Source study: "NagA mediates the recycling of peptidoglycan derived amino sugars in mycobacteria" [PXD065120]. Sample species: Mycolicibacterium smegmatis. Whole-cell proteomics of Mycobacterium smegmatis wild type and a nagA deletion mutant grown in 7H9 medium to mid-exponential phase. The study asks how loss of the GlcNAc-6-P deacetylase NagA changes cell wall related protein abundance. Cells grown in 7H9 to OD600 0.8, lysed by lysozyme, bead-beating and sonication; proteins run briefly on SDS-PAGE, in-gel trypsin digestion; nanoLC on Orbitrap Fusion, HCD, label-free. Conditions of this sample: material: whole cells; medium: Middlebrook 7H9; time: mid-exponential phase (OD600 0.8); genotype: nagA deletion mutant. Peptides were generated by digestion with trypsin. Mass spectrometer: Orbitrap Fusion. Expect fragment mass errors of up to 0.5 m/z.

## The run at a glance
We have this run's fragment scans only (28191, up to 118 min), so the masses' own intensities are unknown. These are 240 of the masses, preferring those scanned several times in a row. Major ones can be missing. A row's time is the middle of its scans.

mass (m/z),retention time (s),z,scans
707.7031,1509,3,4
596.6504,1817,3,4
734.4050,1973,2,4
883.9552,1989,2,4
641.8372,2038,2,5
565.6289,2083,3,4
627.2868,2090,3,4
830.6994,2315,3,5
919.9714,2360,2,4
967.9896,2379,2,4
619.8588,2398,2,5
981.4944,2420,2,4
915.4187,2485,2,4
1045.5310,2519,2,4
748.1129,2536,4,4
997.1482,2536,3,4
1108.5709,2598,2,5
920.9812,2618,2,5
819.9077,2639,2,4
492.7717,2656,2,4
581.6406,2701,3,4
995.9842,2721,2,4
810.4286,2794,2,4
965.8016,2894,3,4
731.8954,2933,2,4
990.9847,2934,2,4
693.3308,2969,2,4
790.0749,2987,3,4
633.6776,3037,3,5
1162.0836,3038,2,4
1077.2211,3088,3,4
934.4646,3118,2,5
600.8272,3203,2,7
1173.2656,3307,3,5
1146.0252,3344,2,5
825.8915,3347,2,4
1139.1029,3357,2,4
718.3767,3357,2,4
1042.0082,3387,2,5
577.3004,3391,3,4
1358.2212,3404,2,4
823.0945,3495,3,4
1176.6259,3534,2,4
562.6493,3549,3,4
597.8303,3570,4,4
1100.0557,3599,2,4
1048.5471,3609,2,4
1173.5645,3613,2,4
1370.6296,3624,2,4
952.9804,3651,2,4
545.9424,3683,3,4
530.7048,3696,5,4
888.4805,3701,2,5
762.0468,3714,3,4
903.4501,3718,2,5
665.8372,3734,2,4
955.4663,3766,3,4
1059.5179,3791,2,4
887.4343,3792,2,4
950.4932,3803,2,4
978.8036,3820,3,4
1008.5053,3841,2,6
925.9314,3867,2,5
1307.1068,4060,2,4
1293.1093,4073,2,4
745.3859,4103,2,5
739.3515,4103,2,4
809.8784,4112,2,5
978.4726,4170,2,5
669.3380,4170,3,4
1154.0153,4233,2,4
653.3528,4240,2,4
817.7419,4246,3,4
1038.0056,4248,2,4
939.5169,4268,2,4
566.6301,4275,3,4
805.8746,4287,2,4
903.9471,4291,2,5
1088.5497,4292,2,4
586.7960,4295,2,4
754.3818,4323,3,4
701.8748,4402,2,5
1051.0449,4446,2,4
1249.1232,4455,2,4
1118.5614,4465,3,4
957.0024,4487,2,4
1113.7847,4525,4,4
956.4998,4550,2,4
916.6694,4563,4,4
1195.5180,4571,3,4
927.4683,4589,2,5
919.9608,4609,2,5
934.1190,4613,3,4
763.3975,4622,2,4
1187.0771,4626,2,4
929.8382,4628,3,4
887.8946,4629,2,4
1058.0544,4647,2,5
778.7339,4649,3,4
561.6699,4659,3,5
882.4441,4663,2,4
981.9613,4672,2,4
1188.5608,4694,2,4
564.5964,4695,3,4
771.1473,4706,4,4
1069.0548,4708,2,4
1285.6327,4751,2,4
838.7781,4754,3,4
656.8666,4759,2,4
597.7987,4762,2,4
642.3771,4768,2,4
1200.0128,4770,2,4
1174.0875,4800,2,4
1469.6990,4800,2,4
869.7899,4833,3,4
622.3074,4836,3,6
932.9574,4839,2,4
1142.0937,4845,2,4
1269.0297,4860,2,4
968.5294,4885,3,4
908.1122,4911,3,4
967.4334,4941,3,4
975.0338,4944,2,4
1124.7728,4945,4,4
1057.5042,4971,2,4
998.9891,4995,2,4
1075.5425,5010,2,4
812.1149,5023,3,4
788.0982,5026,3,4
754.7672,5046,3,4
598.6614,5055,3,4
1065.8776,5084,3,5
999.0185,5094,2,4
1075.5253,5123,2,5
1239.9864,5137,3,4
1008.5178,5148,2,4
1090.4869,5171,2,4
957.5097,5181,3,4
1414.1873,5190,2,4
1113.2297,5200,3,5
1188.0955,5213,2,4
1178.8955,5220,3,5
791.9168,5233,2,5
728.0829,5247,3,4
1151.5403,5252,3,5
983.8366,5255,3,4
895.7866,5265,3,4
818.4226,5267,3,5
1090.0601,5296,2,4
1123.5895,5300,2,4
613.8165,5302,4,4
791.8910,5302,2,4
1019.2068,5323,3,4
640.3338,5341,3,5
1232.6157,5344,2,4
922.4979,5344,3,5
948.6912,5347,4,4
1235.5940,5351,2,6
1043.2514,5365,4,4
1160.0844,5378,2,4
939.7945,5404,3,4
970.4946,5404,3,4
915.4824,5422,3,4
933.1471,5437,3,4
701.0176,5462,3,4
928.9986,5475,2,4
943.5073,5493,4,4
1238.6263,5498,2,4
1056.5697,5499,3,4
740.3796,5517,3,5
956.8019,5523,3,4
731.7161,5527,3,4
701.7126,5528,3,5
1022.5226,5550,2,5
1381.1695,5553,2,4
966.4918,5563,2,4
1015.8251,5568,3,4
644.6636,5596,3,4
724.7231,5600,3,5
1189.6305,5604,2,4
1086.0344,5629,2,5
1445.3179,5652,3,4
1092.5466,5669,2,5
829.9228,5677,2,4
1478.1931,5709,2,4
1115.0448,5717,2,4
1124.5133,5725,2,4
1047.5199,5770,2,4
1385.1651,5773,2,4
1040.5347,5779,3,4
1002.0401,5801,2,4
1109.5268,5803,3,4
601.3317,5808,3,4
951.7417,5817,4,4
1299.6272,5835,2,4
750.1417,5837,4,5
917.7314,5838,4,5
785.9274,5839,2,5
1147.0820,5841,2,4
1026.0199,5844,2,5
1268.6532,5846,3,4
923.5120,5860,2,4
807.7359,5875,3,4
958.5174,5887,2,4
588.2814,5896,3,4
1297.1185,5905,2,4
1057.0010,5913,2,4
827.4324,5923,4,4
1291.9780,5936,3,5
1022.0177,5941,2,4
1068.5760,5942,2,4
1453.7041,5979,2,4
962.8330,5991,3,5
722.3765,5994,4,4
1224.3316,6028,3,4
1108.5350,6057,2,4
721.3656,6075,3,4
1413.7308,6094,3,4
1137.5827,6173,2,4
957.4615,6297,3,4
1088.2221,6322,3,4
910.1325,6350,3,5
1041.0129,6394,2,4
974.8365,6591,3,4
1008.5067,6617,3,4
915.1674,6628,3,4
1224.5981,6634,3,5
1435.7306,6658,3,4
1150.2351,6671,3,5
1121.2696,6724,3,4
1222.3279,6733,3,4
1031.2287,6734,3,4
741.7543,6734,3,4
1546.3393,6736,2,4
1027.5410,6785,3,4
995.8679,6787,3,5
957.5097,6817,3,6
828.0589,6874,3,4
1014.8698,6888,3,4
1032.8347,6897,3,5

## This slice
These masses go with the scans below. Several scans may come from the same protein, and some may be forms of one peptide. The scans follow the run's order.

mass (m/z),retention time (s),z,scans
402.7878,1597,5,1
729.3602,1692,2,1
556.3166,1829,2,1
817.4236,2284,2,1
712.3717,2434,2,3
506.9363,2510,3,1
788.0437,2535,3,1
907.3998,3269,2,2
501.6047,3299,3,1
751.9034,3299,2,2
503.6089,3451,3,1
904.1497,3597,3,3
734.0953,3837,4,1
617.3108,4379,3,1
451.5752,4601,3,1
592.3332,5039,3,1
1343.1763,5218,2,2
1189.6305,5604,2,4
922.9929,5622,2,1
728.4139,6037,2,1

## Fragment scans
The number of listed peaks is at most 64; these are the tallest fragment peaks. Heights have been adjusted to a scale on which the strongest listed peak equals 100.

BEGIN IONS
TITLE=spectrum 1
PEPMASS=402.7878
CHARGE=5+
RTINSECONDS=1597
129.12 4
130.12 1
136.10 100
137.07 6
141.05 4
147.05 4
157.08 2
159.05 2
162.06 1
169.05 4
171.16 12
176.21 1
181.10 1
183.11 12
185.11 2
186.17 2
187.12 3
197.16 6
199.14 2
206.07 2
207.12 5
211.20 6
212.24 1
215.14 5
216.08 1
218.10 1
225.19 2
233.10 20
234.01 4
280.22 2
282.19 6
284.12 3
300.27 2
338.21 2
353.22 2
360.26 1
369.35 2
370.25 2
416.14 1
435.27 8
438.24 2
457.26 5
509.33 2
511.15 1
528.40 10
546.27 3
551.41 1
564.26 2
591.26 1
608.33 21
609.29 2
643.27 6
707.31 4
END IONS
Leading candidate: unassigned

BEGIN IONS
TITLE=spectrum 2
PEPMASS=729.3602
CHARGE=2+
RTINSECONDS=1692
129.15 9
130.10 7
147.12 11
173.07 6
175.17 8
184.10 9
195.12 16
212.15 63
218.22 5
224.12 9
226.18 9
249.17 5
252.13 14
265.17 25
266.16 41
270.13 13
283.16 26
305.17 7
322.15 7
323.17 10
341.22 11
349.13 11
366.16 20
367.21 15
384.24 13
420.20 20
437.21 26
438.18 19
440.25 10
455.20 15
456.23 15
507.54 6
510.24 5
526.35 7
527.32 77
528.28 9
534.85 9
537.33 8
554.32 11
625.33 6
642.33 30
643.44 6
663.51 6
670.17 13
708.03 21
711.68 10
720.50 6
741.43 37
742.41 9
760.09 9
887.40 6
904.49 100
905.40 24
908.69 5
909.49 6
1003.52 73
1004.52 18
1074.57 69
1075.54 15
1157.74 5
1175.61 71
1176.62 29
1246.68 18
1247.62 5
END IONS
Leading candidate: NPATAVYVDAGHSR - 99%
Protein: Glucanase (celA, I7GG38)
Ion assignments: 175.17 = y1, 184.10 = a2, 195.12 = b2-NH3, 212.15 = b2, 265.17 = b3-H2O, 266.16 = b3-NH3, 283.16 = b3, 366.16 = b4-H2O, 384.24 = b4, 437.21 = b5-H2O, 455.20 = b5, 456.23 = y4, 510.24 = y5-NH3, 526.35 = a6, 527.32 = y5, 528.28 = y5 isotope, 537.33 = b6-NH3, 554.32 = b6, 625.33 = y6-NH3, 642.33 = y6, 643.44 = y6 isotope, 663.51 = y13-H2O 2+, 720.50 = p-H2O 2+, 741.43 = y7, 742.41 = y7 isotope, 887.40 = y8-NH3, 904.49 = y8, 905.40 = y8 isotope, 1003.52 = y9, 1004.52 = y9 isotope, 1074.57 = y10, 1075.54 = y10 isotope, 1157.74 = y11-H2O, 1175.61 = y11, 1176.62 = y11 isotope, 1246.68 = y12, 1247.62 = y12 isotope

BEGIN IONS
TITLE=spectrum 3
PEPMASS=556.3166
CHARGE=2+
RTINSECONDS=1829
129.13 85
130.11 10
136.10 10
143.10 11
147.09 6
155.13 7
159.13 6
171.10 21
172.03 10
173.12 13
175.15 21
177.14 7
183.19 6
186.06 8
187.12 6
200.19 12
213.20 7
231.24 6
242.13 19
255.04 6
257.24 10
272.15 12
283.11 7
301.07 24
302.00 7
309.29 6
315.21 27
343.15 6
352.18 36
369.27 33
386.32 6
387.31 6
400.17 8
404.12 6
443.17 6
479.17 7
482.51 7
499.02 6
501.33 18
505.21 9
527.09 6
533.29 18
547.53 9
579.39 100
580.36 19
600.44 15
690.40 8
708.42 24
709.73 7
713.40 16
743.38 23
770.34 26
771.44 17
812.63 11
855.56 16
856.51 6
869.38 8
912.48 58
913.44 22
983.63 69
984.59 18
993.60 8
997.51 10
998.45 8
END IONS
Leading candidate: KAGFEPLPPR - 99%
Protein: Dihydroxy-acid dehydratase (ilvD, I7FCR6)
Ion assignments: 175.15 = y1, 183.19 = b2-NH3, 200.19 = b2, 257.24 = b3, 272.15 = y2, 352.18 = y3-NH3, 369.27 = y3, 386.32 = b4-H2O, 404.12 = b4, 533.29 = b5, 547.53 = p-H2O 2+, 579.39 = y5, 580.36 = y5 isotope, 690.40 = y6-H2O, 708.42 = y6, 743.38 = b7, 855.56 = y7, 856.51 = y7 isotope, 912.48 = y8, 913.44 = y8 isotope, 983.63 = y9, 984.59 = y9 isotope

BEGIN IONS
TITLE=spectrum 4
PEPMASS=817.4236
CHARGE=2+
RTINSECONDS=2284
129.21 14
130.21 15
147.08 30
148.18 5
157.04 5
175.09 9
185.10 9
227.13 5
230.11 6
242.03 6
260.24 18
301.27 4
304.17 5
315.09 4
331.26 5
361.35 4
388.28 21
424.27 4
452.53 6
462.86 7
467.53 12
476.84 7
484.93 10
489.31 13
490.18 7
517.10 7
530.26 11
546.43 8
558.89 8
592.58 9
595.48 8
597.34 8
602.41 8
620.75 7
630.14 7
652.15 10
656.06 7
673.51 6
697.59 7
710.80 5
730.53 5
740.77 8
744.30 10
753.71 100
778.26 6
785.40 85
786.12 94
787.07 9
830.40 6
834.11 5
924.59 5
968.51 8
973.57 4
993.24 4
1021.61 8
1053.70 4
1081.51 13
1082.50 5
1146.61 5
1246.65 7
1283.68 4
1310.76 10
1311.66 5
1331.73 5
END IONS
Leading candidate: GGPGM(+15.99)REM(+15.99)LAITGAIK - 99%
Protein: Dihydroxy-acid dehydratase (ilvD, I7FCR6)
Ion assignments: 129.21 = y1-H2O, 147.08 = y1, 260.24 = y2, 331.26 = y3, 388.28 = y4, 467.53 = y9 2+, 489.31 = y5, 602.41 = y6, 673.51 = y7, 744.30 = b15 2+, 830.40 = b8-H2O, 1246.65 = b12

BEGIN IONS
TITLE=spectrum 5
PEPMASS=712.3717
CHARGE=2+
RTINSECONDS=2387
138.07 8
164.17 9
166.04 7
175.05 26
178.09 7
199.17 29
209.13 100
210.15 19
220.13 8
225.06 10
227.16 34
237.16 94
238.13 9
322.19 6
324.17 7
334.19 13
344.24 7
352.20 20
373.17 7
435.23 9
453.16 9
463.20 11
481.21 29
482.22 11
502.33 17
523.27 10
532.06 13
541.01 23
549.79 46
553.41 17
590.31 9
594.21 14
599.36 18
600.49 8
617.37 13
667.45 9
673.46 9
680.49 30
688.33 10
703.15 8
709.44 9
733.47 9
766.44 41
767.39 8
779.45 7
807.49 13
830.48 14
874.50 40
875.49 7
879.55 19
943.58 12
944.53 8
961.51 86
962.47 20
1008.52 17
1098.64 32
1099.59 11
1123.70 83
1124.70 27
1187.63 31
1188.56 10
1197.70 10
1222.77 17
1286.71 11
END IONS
Leading candidate: HVDEIGGVPVVM(+15.99)R - 99%
Protein: Dihydroxy-acid dehydratase (ilvD, I7FCR6)
Ion assignments: 175.05 = y1, 209.13 = a2, 220.13 = b2-NH3, 237.16 = b2, 322.19 = y2, 324.17 = a3, 334.19 = b3-H2O, 352.20 = b3, 463.20 = b4-H2O, 481.21 = b4, 482.22 = b4 isotope, 502.33 = y4-H2O, 594.21 = b5, 599.36 = y5-H2O, 600.49 = y5-H2O isotope, 617.37 = y5, 779.45 = a8, 807.49 = b8, 830.48 = y8, 943.58 = y9, 944.53 = y9 isotope, 1187.63 = y11, 1188.56 = y11 isotope, 1286.71 = y12

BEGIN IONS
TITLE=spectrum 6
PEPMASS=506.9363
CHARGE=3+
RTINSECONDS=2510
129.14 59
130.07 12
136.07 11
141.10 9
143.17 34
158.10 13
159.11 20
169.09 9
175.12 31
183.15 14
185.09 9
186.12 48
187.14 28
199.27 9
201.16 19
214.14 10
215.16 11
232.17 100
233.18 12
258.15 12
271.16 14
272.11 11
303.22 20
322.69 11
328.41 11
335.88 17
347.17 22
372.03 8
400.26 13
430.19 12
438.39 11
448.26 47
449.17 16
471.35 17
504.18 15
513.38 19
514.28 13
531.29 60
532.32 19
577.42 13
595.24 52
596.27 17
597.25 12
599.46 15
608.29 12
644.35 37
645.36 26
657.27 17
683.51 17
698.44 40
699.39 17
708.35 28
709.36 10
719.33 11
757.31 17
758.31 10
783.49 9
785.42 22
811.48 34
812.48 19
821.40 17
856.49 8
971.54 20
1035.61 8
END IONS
Leading candidate: GAGLGKDVLLM(+15.99)TDGR - 99%
Protein: Dihydroxy-acid dehydratase (ilvD, I7FCR6)
Ion assignments: 129.14 = b2, 158.10 = a3 or y1-NH3, 175.12 = y1, 186.12 = b3, 214.14 = y2-H2O, 215.16 = y2-NH3, 232.17 = y2, 271.16 = a4, 347.17 = y3, 430.19 = y4-H2O, 448.26 = y4, 449.17 = y4 isotope, 595.24 = y5, 596.27 = y5 isotope, 599.46 = b7, 644.35 = b13 2+, 698.44 = b8, 699.39 = b8 isotope, 708.35 = y6, 709.36 = y6 isotope, 811.48 = b9, 812.48 = b9 isotope, 821.40 = y7, 1035.61 = y9

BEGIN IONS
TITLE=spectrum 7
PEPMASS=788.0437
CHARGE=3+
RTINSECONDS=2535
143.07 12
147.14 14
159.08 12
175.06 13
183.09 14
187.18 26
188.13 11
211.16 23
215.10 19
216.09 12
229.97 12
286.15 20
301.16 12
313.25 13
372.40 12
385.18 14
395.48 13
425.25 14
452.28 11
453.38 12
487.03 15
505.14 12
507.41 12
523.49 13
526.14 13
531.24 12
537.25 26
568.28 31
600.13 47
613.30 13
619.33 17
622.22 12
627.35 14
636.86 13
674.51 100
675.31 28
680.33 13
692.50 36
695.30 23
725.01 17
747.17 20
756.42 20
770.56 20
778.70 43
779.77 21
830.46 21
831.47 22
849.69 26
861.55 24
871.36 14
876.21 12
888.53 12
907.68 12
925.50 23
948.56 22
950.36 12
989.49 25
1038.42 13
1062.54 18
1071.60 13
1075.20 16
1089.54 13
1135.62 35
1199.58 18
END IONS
Leading candidate: VNSVHPTNVNTPLFM(+15.99)NEGTM(+15.99)K - 99%
Protein: Putative short-chain type dehydrogenase/reductase MSMEG_6031/MSMEI_5872 (MSMEG_6031, A0R518)
Ion assignments: 147.14 = y1, 301.16 = b3, 425.25 = b8 2+, 452.28 = y4, 537.25 = b5, 600.13 = y10 2+, 695.30 = y6, 831.47 = b8-H2O, 948.56 = b9, 989.49 = y8, 1062.54 = b10, 1075.20 = y19 2+, 1199.58 = y10

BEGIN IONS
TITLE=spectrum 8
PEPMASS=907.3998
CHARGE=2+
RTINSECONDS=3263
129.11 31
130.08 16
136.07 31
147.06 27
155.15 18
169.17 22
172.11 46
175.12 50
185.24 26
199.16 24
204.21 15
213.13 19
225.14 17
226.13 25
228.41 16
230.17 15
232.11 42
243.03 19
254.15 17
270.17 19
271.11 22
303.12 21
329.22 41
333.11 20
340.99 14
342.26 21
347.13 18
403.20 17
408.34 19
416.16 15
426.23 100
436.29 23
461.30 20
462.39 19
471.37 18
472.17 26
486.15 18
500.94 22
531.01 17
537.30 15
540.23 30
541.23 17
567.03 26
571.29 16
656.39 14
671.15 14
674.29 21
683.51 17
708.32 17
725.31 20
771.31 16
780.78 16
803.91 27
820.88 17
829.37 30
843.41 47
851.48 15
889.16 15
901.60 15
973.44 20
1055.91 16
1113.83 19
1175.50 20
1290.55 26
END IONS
Leading candidate: NGVGPVDSDSWC(+57.02)NPPGR - 99%
Protein: Glucanase (celA, I7GG38)
Ion assignments: 172.11 = b2, 175.12 = y1, 232.11 = y2, 254.15 = b3-NH3, 271.11 = b3, 329.22 = y3, 426.23 = y4, 540.23 = y5, 708.32 = b8-H2O, 973.44 = y8, 1175.50 = y10, 1290.55 = y11

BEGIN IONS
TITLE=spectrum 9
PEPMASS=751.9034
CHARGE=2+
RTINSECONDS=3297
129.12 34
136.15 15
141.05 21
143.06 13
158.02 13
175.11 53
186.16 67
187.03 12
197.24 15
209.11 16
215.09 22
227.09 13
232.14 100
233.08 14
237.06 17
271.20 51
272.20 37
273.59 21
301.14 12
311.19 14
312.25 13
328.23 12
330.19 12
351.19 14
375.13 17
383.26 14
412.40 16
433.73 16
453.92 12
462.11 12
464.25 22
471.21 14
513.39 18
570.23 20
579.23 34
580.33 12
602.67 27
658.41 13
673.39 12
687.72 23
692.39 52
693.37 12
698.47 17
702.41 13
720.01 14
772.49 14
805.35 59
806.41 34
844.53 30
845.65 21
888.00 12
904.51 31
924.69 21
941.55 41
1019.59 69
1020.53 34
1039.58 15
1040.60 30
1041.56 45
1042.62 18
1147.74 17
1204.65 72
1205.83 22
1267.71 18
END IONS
Against scan 6, the neutral mass is about 15.99 Da lighter. Shared peaks include scan 6's b2, b3, b8, y1 and y2. Moved by the same mass: that scan's y5 to 579.23, y6 to 692.39, y7 to 805.35, y9 to 1019.59.
Leading candidate: GAGLGKDVLLMTDGR - 99%
Protein: Dihydroxy-acid dehydratase (ilvD, I7FCR6)
Ion assignments: 129.12 = b2, 158.02 = a3 or y1-NH3, 175.11 = y1, 186.16 = b3, 215.09 = y2-NH3, 232.14 = y2, 271.20 = a4, 328.23 = a5, 330.19 = y3-NH3, 579.23 = y5, 580.33 = y5 isotope, 692.39 = y6, 693.37 = y6 isotope, 698.47 = b8, 805.35 = y7, 806.41 = y7 isotope, 904.51 = y8, 924.69 = b10, 1019.59 = y9, 1020.53 = y9 isotope, 1147.74 = y10, 1204.65 = y11, 1205.83 = y11 isotope

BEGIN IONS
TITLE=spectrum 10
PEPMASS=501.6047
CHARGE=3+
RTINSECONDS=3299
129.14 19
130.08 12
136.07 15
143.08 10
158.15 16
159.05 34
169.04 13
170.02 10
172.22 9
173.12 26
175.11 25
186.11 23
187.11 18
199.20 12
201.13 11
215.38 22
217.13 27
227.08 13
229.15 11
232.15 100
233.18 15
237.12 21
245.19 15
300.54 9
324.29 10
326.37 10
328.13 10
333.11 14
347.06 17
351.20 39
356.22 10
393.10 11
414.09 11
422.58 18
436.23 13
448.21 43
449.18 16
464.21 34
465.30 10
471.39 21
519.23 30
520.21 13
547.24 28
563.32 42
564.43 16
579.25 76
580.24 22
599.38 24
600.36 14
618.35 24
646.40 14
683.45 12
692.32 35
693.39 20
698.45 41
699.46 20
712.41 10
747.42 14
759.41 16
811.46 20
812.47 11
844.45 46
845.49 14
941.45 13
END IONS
The same neutral mass as scan 9, in a different charge state and at about the same time. Shared peaks include that scan's b2, b3, b8, y1, y2, y5 and y6.
Leading candidate: GAGLGKDVLLMTDGR - 99%
Protein: Dihydroxy-acid dehydratase (ilvD, I7FCR6)
Ion assignments: 129.14 = b2, 158.15 = a3 or y1-NH3, 175.11 = y1, 186.11 = b3, 232.15 = y2, 356.22 = b5, 448.21 = y4, 449.18 = y4 isotope, 579.25 = y5, 580.24 = y5 isotope, 599.38 = b7, 692.32 = y6, 693.39 = y6 isotope, 698.45 = b8, 699.46 = b8 isotope, 811.46 = b9, 812.47 = b9 isotope

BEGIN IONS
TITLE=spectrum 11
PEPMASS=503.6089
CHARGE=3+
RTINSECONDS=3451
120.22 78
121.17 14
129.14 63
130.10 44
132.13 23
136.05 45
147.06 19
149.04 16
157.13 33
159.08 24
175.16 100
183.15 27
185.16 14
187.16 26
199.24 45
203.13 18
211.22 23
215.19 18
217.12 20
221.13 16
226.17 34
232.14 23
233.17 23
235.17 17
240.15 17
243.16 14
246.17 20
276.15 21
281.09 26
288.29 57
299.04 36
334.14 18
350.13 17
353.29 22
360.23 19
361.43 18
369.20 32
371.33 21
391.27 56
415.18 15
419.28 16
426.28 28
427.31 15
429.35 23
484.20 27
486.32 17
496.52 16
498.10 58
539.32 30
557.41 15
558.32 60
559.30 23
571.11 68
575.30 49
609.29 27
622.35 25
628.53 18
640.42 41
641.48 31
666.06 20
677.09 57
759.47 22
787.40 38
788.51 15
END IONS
Leading candidate: RPDGITFFPFRR - 99%
Protein: Trans-aconitate 2-methyltransferase (tam, I7G3M9)
Ion assignments: 120.22 = immonium F, 129.14 = a1, 157.13 = y1-H2O, 175.16 = y1, 185.16 = b3 2+, 226.17 = a2, 288.29 = y4 2+, 369.20 = b3, 426.28 = b4, 539.32 = b5, 571.11 = y9 2+, 575.30 = y4, 622.35 = b6-H2O, 628.53 = y10 2+, 640.42 = b6, 677.09 = y11 2+, 787.40 = b7, 788.51 = b7 isotope

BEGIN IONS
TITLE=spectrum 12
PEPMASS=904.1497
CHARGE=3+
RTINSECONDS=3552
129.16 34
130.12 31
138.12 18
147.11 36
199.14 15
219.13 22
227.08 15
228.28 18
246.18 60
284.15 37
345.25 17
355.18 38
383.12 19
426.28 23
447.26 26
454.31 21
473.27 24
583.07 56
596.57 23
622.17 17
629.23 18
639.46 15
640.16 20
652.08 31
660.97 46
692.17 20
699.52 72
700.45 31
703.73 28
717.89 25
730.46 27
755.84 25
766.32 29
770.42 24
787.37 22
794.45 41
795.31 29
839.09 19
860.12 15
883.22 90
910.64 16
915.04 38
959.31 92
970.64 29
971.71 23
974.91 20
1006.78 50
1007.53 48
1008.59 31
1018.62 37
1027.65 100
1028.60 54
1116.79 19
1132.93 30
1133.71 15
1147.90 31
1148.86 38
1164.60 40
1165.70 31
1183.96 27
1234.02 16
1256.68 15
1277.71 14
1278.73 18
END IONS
Leading candidate: AM(+15.99)NNPIHPTGGITILHGSLAPEGAVVK - 99%
Protein: Dihydroxy-acid dehydratase (ilvD, I7FCR6)
Ion assignments: 129.16 = y1-H2O, 147.11 = y1, 219.13 = b2, 246.18 = y2, 345.25 = y3, 447.26 = b4, 473.27 = y5, 583.07 = y12 2+, 629.23 = a6, 639.46 = y13 2+, 660.97 = b13 2+, 699.52 = y7, 700.45 = y7 isotope, 770.42 = y8, 794.45 = b7, 860.12 = y18 2+, 910.64 = y19 2+, 959.31 = y20 2+, 970.64 = y10, 971.71 = y10 isotope, 1006.78 = b20 2+, 1027.65 = y11 or y21 2+, 1132.93 = y23 2+, 1147.90 = b23 2+, 1164.60 = y12, 1165.70 = y12 isotope, 1183.96 = b24 2+, 1277.71 = y13

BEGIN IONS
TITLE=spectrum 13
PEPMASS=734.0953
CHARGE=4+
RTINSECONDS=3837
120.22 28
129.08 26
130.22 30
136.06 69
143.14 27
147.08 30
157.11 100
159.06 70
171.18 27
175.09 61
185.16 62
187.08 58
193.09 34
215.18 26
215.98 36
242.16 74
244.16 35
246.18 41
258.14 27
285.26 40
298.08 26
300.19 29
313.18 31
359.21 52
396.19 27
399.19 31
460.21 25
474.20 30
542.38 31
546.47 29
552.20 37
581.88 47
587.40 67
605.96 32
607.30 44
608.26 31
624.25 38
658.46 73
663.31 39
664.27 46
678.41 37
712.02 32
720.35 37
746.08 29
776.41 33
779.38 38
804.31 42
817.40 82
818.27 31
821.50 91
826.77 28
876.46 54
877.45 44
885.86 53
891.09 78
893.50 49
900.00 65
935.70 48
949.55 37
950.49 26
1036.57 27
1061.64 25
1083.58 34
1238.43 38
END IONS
Leading candidate: RPGESDGAC(+57.02)NGHPSAGTFVSQYAIDLAR - 99%
Protein: Glucanase (celA, I7GG38)
Ion assignments: 120.22 = immonium F, 129.08 = a1, 136.06 = immonium Y, 147.08 = b3-H2O 2+, 157.11 = y1-H2O, 175.09 = y1, 246.18 = y2, 359.21 = y3, 474.20 = y4, 587.40 = y5, 658.46 = y6, 712.02 = b14 2+, 746.08 = y21 3+, 821.50 = y7, 900.00 = b18 2+, 949.55 = y8, 950.49 = y8 isotope, 1036.57 = y9, 1238.43 = b12

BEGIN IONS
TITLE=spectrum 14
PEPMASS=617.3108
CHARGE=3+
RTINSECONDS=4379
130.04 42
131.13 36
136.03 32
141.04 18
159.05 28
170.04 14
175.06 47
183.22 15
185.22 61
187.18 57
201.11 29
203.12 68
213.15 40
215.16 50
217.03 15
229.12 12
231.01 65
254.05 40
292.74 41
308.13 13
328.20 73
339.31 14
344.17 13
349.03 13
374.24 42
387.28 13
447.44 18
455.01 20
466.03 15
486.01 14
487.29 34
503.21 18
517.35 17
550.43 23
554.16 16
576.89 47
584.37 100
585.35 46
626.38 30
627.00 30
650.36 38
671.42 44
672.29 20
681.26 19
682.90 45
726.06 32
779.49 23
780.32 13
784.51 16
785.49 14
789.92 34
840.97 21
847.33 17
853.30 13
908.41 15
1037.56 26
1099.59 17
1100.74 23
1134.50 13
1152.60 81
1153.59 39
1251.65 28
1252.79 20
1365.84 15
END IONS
Leading candidate: GTLDVLVDEEEFEARK - 99%
Protein: Dihydroxy-acid dehydratase (ilvD, I7FCR6)
Ion assignments: 141.04 = b2-H2O, 159.05 = b2, 254.05 = b3-H2O, 374.24 = y3, 387.28 = b4, 455.01 = y7 2+, 503.21 = y4, 576.89 = y9 2+, 626.38 = y10 2+, 650.36 = y5, 682.90 = y11 2+, 779.49 = y6, 780.32 = y6 isotope, 789.92 = y13 2+, 908.41 = y7, 1037.56 = y8, 1152.60 = y9, 1153.59 = y9 isotope, 1251.65 = y10, 1252.79 = y10 isotope

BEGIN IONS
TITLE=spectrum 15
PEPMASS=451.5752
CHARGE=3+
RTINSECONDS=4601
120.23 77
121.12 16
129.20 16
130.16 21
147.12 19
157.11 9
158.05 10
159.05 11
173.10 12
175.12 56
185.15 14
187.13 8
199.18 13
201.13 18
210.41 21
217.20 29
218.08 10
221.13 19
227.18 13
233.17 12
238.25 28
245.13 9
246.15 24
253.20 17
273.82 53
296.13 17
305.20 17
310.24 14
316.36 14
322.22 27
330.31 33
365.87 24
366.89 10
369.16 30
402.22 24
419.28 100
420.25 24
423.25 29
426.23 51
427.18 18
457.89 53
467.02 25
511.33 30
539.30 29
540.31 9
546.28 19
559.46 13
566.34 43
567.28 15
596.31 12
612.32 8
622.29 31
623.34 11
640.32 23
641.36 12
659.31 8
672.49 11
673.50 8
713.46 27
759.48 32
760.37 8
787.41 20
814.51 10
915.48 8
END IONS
Relative to scan 11, the neutral mass is about 156.10 Da lighter. The peaks in common include scan 11's b3, b3 2+, b4, b5, b6, b7 and y1. Moved by the same mass: that scan's y4 to 419.28 (y3 here).
Leading candidate: RPDGITFFPFR - 99%
Protein: Trans-aconitate 2-methyltransferase (tam, I7G3M9)
Ion assignments: 120.23 = immonium F, 129.20 = a1, 157.11 = y1-H2O, 175.12 = y1, 185.15 = b3 2+, 305.20 = y2-NH3, 322.22 = y2, 369.16 = b3, 402.22 = y3-NH3, 419.28 = y3, 420.25 = y3 isotope, 426.23 = b4, 427.18 = b4 isotope, 539.30 = b5, 540.31 = b5 isotope, 566.34 = y4, 567.28 = y4 isotope, 612.32 = a6, 640.32 = b6, 641.36 = b6 isotope, 713.46 = y5, 787.41 = b7, 814.51 = y6

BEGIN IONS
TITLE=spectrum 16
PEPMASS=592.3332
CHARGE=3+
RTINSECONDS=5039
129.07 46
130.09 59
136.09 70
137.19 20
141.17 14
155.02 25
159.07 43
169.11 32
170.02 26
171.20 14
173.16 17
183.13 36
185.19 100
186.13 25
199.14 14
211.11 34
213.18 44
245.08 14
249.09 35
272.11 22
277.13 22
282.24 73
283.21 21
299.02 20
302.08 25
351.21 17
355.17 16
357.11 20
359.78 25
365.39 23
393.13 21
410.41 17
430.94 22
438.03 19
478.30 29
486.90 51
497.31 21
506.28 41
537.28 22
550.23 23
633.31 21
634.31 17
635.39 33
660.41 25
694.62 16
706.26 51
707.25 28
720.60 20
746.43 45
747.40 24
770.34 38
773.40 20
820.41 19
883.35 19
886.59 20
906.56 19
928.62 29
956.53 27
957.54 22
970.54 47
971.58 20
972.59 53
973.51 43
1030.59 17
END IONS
Leading candidate: YREAIIPLLAEAYPR - 99%
Protein: Trans-aconitate 2-methyltransferase (tam, I7G3M9)
Ion assignments: 136.09 = immonium Y, 272.11 = y2, 302.08 = b2-H2O, 410.41 = y7 2+, 506.28 = y4, 633.31 = b5, 635.39 = y5 or b11 2+, 706.26 = y6, 707.25 = y6 isotope, 746.43 = b6, 747.40 = b6 isotope, 956.53 = b8

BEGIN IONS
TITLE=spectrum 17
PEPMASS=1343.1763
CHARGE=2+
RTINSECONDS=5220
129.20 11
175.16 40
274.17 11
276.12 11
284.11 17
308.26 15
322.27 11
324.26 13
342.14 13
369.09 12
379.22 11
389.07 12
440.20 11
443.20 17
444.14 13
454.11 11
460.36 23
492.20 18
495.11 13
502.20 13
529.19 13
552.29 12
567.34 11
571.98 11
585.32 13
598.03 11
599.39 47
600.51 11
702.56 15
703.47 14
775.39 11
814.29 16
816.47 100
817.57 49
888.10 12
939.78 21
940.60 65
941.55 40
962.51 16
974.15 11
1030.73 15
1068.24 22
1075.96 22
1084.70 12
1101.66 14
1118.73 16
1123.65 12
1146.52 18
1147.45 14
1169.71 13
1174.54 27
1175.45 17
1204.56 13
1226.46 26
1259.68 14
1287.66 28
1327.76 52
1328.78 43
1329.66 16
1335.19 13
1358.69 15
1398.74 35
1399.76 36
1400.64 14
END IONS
Leading candidate: FSGGTTGLC(+57.02)VGHIAPEAVDGGPIAFVR - 99%
Protein: Dihydroxy-acid dehydratase (ilvD, I7FCR6)
Ion assignments: 175.16 = y1, 274.17 = y2 or b3-H2O, 492.20 = y4, 702.56 = y6, 816.47 = y8, 817.57 = y8 isotope, 962.51 = b10-H2O, 1030.73 = y20-H2O 2+ or y10, 1068.24 = y21 2+, 1101.66 = y11, 1118.73 = y22 2+, 1146.52 = a12, 1174.54 = b12, 1175.45 = b12 isotope, 1287.66 = b13, 1327.76 = y13, 1328.78 = y13 isotope, 1358.69 = b14, 1398.74 = y14, 1399.76 = y14 isotope

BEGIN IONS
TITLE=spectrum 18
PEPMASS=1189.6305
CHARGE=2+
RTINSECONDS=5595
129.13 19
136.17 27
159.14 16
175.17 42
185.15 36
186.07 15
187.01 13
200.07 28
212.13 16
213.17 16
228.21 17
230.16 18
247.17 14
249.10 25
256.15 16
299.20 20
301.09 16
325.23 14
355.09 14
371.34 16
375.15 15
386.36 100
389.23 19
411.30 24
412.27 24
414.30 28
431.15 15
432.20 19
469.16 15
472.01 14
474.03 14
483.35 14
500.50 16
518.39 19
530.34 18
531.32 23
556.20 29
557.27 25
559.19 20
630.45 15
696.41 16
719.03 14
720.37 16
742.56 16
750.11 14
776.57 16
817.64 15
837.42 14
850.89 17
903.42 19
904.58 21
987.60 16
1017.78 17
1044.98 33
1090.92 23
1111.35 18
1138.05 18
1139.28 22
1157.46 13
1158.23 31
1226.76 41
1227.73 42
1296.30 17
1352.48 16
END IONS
Leading candidate: YIQTAQAAGTM(+15.99)PILALYGIPNR - 90%
Protein: Glucanase (celA, I7GG38)
Ion assignments: 175.17 = y1, 249.10 = a2, 386.36 = y3, 556.20 = y5, 559.19 = b5-H2O, 776.57 = b7, 837.42 = y16 2+, 903.42 = y8, 904.58 = b9, 987.60 = b10-H2O or y19 2+, 1226.76 = y11

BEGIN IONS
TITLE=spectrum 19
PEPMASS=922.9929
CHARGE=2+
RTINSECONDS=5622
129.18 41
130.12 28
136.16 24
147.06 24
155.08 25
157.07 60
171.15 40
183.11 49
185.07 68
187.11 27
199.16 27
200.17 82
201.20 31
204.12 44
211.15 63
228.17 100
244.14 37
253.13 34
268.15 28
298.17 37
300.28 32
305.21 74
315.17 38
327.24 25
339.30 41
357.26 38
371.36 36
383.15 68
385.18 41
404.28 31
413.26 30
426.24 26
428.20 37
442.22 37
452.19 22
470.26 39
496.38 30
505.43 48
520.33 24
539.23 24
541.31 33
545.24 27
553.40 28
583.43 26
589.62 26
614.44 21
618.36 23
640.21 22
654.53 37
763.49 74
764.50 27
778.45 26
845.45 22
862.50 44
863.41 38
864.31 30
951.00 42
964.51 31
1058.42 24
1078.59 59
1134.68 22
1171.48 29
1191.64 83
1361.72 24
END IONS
Leading candidate: ALLDAGLLNGEC(+57.02)LTVTGK - 99%
Protein: Dihydroxy-acid dehydratase (ilvD, I7FCR6)
Ion assignments: 129.18 = y1-H2O, 147.06 = y1, 157.07 = a2, 185.07 = b2, 187.11 = y2-NH3, 204.12 = y2, 298.17 = b3, 305.21 = y3, 404.28 = y4, 413.26 = b4, 505.43 = y5, 541.31 = b6, 618.36 = y6, 654.53 = b7, 778.45 = y7, 964.51 = y9, 1078.59 = y10, 1191.64 = y11, 1361.72 = y13

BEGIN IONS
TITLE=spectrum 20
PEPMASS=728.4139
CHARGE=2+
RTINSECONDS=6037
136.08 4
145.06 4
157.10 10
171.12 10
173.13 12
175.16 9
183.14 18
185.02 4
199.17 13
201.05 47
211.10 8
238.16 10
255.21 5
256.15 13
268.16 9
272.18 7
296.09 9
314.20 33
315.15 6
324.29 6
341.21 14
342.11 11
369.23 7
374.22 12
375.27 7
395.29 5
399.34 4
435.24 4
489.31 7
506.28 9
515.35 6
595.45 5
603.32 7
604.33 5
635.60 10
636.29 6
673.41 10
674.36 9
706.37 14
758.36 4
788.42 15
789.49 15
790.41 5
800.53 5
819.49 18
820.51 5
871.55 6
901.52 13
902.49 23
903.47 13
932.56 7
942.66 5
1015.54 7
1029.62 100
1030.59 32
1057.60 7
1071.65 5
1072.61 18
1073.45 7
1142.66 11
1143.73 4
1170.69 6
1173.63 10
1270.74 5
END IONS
Against scan 16, this peptide measures about 319.16 Da lighter. The peaks in common include that scan's y2 and y6. Shifted by that mass: that scan's b5 to 314.20 (b3 here).
Leading candidate: EAIIPLLAEAYPR - 99%
Protein: Trans-aconitate 2-methyltransferase (tam, I7G3M9)
Ion assignments: 136.08 = immonium Y, 157.10 = y1-H2O, 173.13 = a2, 175.16 = y1, 183.14 = b2-H2O, 201.05 = b2, 255.21 = y2-NH3, 272.18 = y2, 296.09 = b3-H2O, 314.20 = b3, 399.34 = a4, 435.24 = y3, 489.31 = y4-NH3, 506.28 = y4 or b5-H2O, 515.35 = y9 2+, 706.37 = y6, 819.49 = y7, 820.51 = y7 isotope, 1029.62 = y9, 1030.59 = y9 isotope, 1142.66 = y10, 1143.73 = y10 isotope

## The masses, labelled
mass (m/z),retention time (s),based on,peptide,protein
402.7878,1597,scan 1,unknown,-
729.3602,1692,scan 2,NPATAVYVDAGHSR,celA
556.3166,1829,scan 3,KAGFEPLPPR,ilvD
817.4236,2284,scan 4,GGPGM(+15.99)REM(+15.99)LAITGAIK,ilvD
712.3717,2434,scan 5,HVDEIGGVPVVM(+15.99)R,ilvD
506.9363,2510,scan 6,GAGLGKDVLLM(+15.99)TDGR,ilvD
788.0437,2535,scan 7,VNSVHPTNVNTPLFM(+15.99)NEGTM(+15.99)K,MSMEG_6031
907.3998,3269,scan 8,NGVGPVDSDSWC(+57.02)NPPGR,celA
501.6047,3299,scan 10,GAGLGKDVLLMTDGR,ilvD
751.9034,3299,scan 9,GAGLGKDVLLMTDGR,ilvD
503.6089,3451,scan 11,RPDGITFFPFRR,tam
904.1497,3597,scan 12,AM(+15.99)NNPIHPTGGITILHGSLAPEGAVVK,ilvD
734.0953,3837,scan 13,RPGESDGAC(+57.02)NGHPSAGTFVSQYAIDLAR,celA
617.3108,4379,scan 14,GTLDVLVDEEEFEARK,ilvD
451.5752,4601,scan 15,RPDGITFFPFR,tam
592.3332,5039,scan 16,YREAIIPLLAEAYPR,tam
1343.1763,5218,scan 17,FSGGTTGLC(+57.02)VGHIAPEAVDGGPIAFVR,ilvD
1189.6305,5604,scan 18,YIQTAQAAGTM(+15.99)PILALYGIPNR,celA
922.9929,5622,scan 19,ALLDAGLLNGEC(+57.02)LTVTGK,ilvD
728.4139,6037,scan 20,EAIIPLLAEAYPR,tam

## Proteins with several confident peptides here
- Scans 2, 8, 13 and 18: 4 peptides of Glucanase (celA, I7GG38). These scans cover residues 98-119, 188-201, 259-275 and 298-325 of its 329 residues.
- Scans 3, 4, 5, 6, 9, 10, 12, 14, 17 and 19: 8 peptides of Dihydroxy-acid dehydratase (ilvD, I7FCR6). These scans cover residues 332-362, 383-409, 455-512 and 524-548 of its 571 residues.
- Scans 11, 15, 16 and 20: 4 peptides of Trans-aconitate 2-methyltransferase (tam, I7G3M9). These scans cover residues 220-246 of its 254 residues.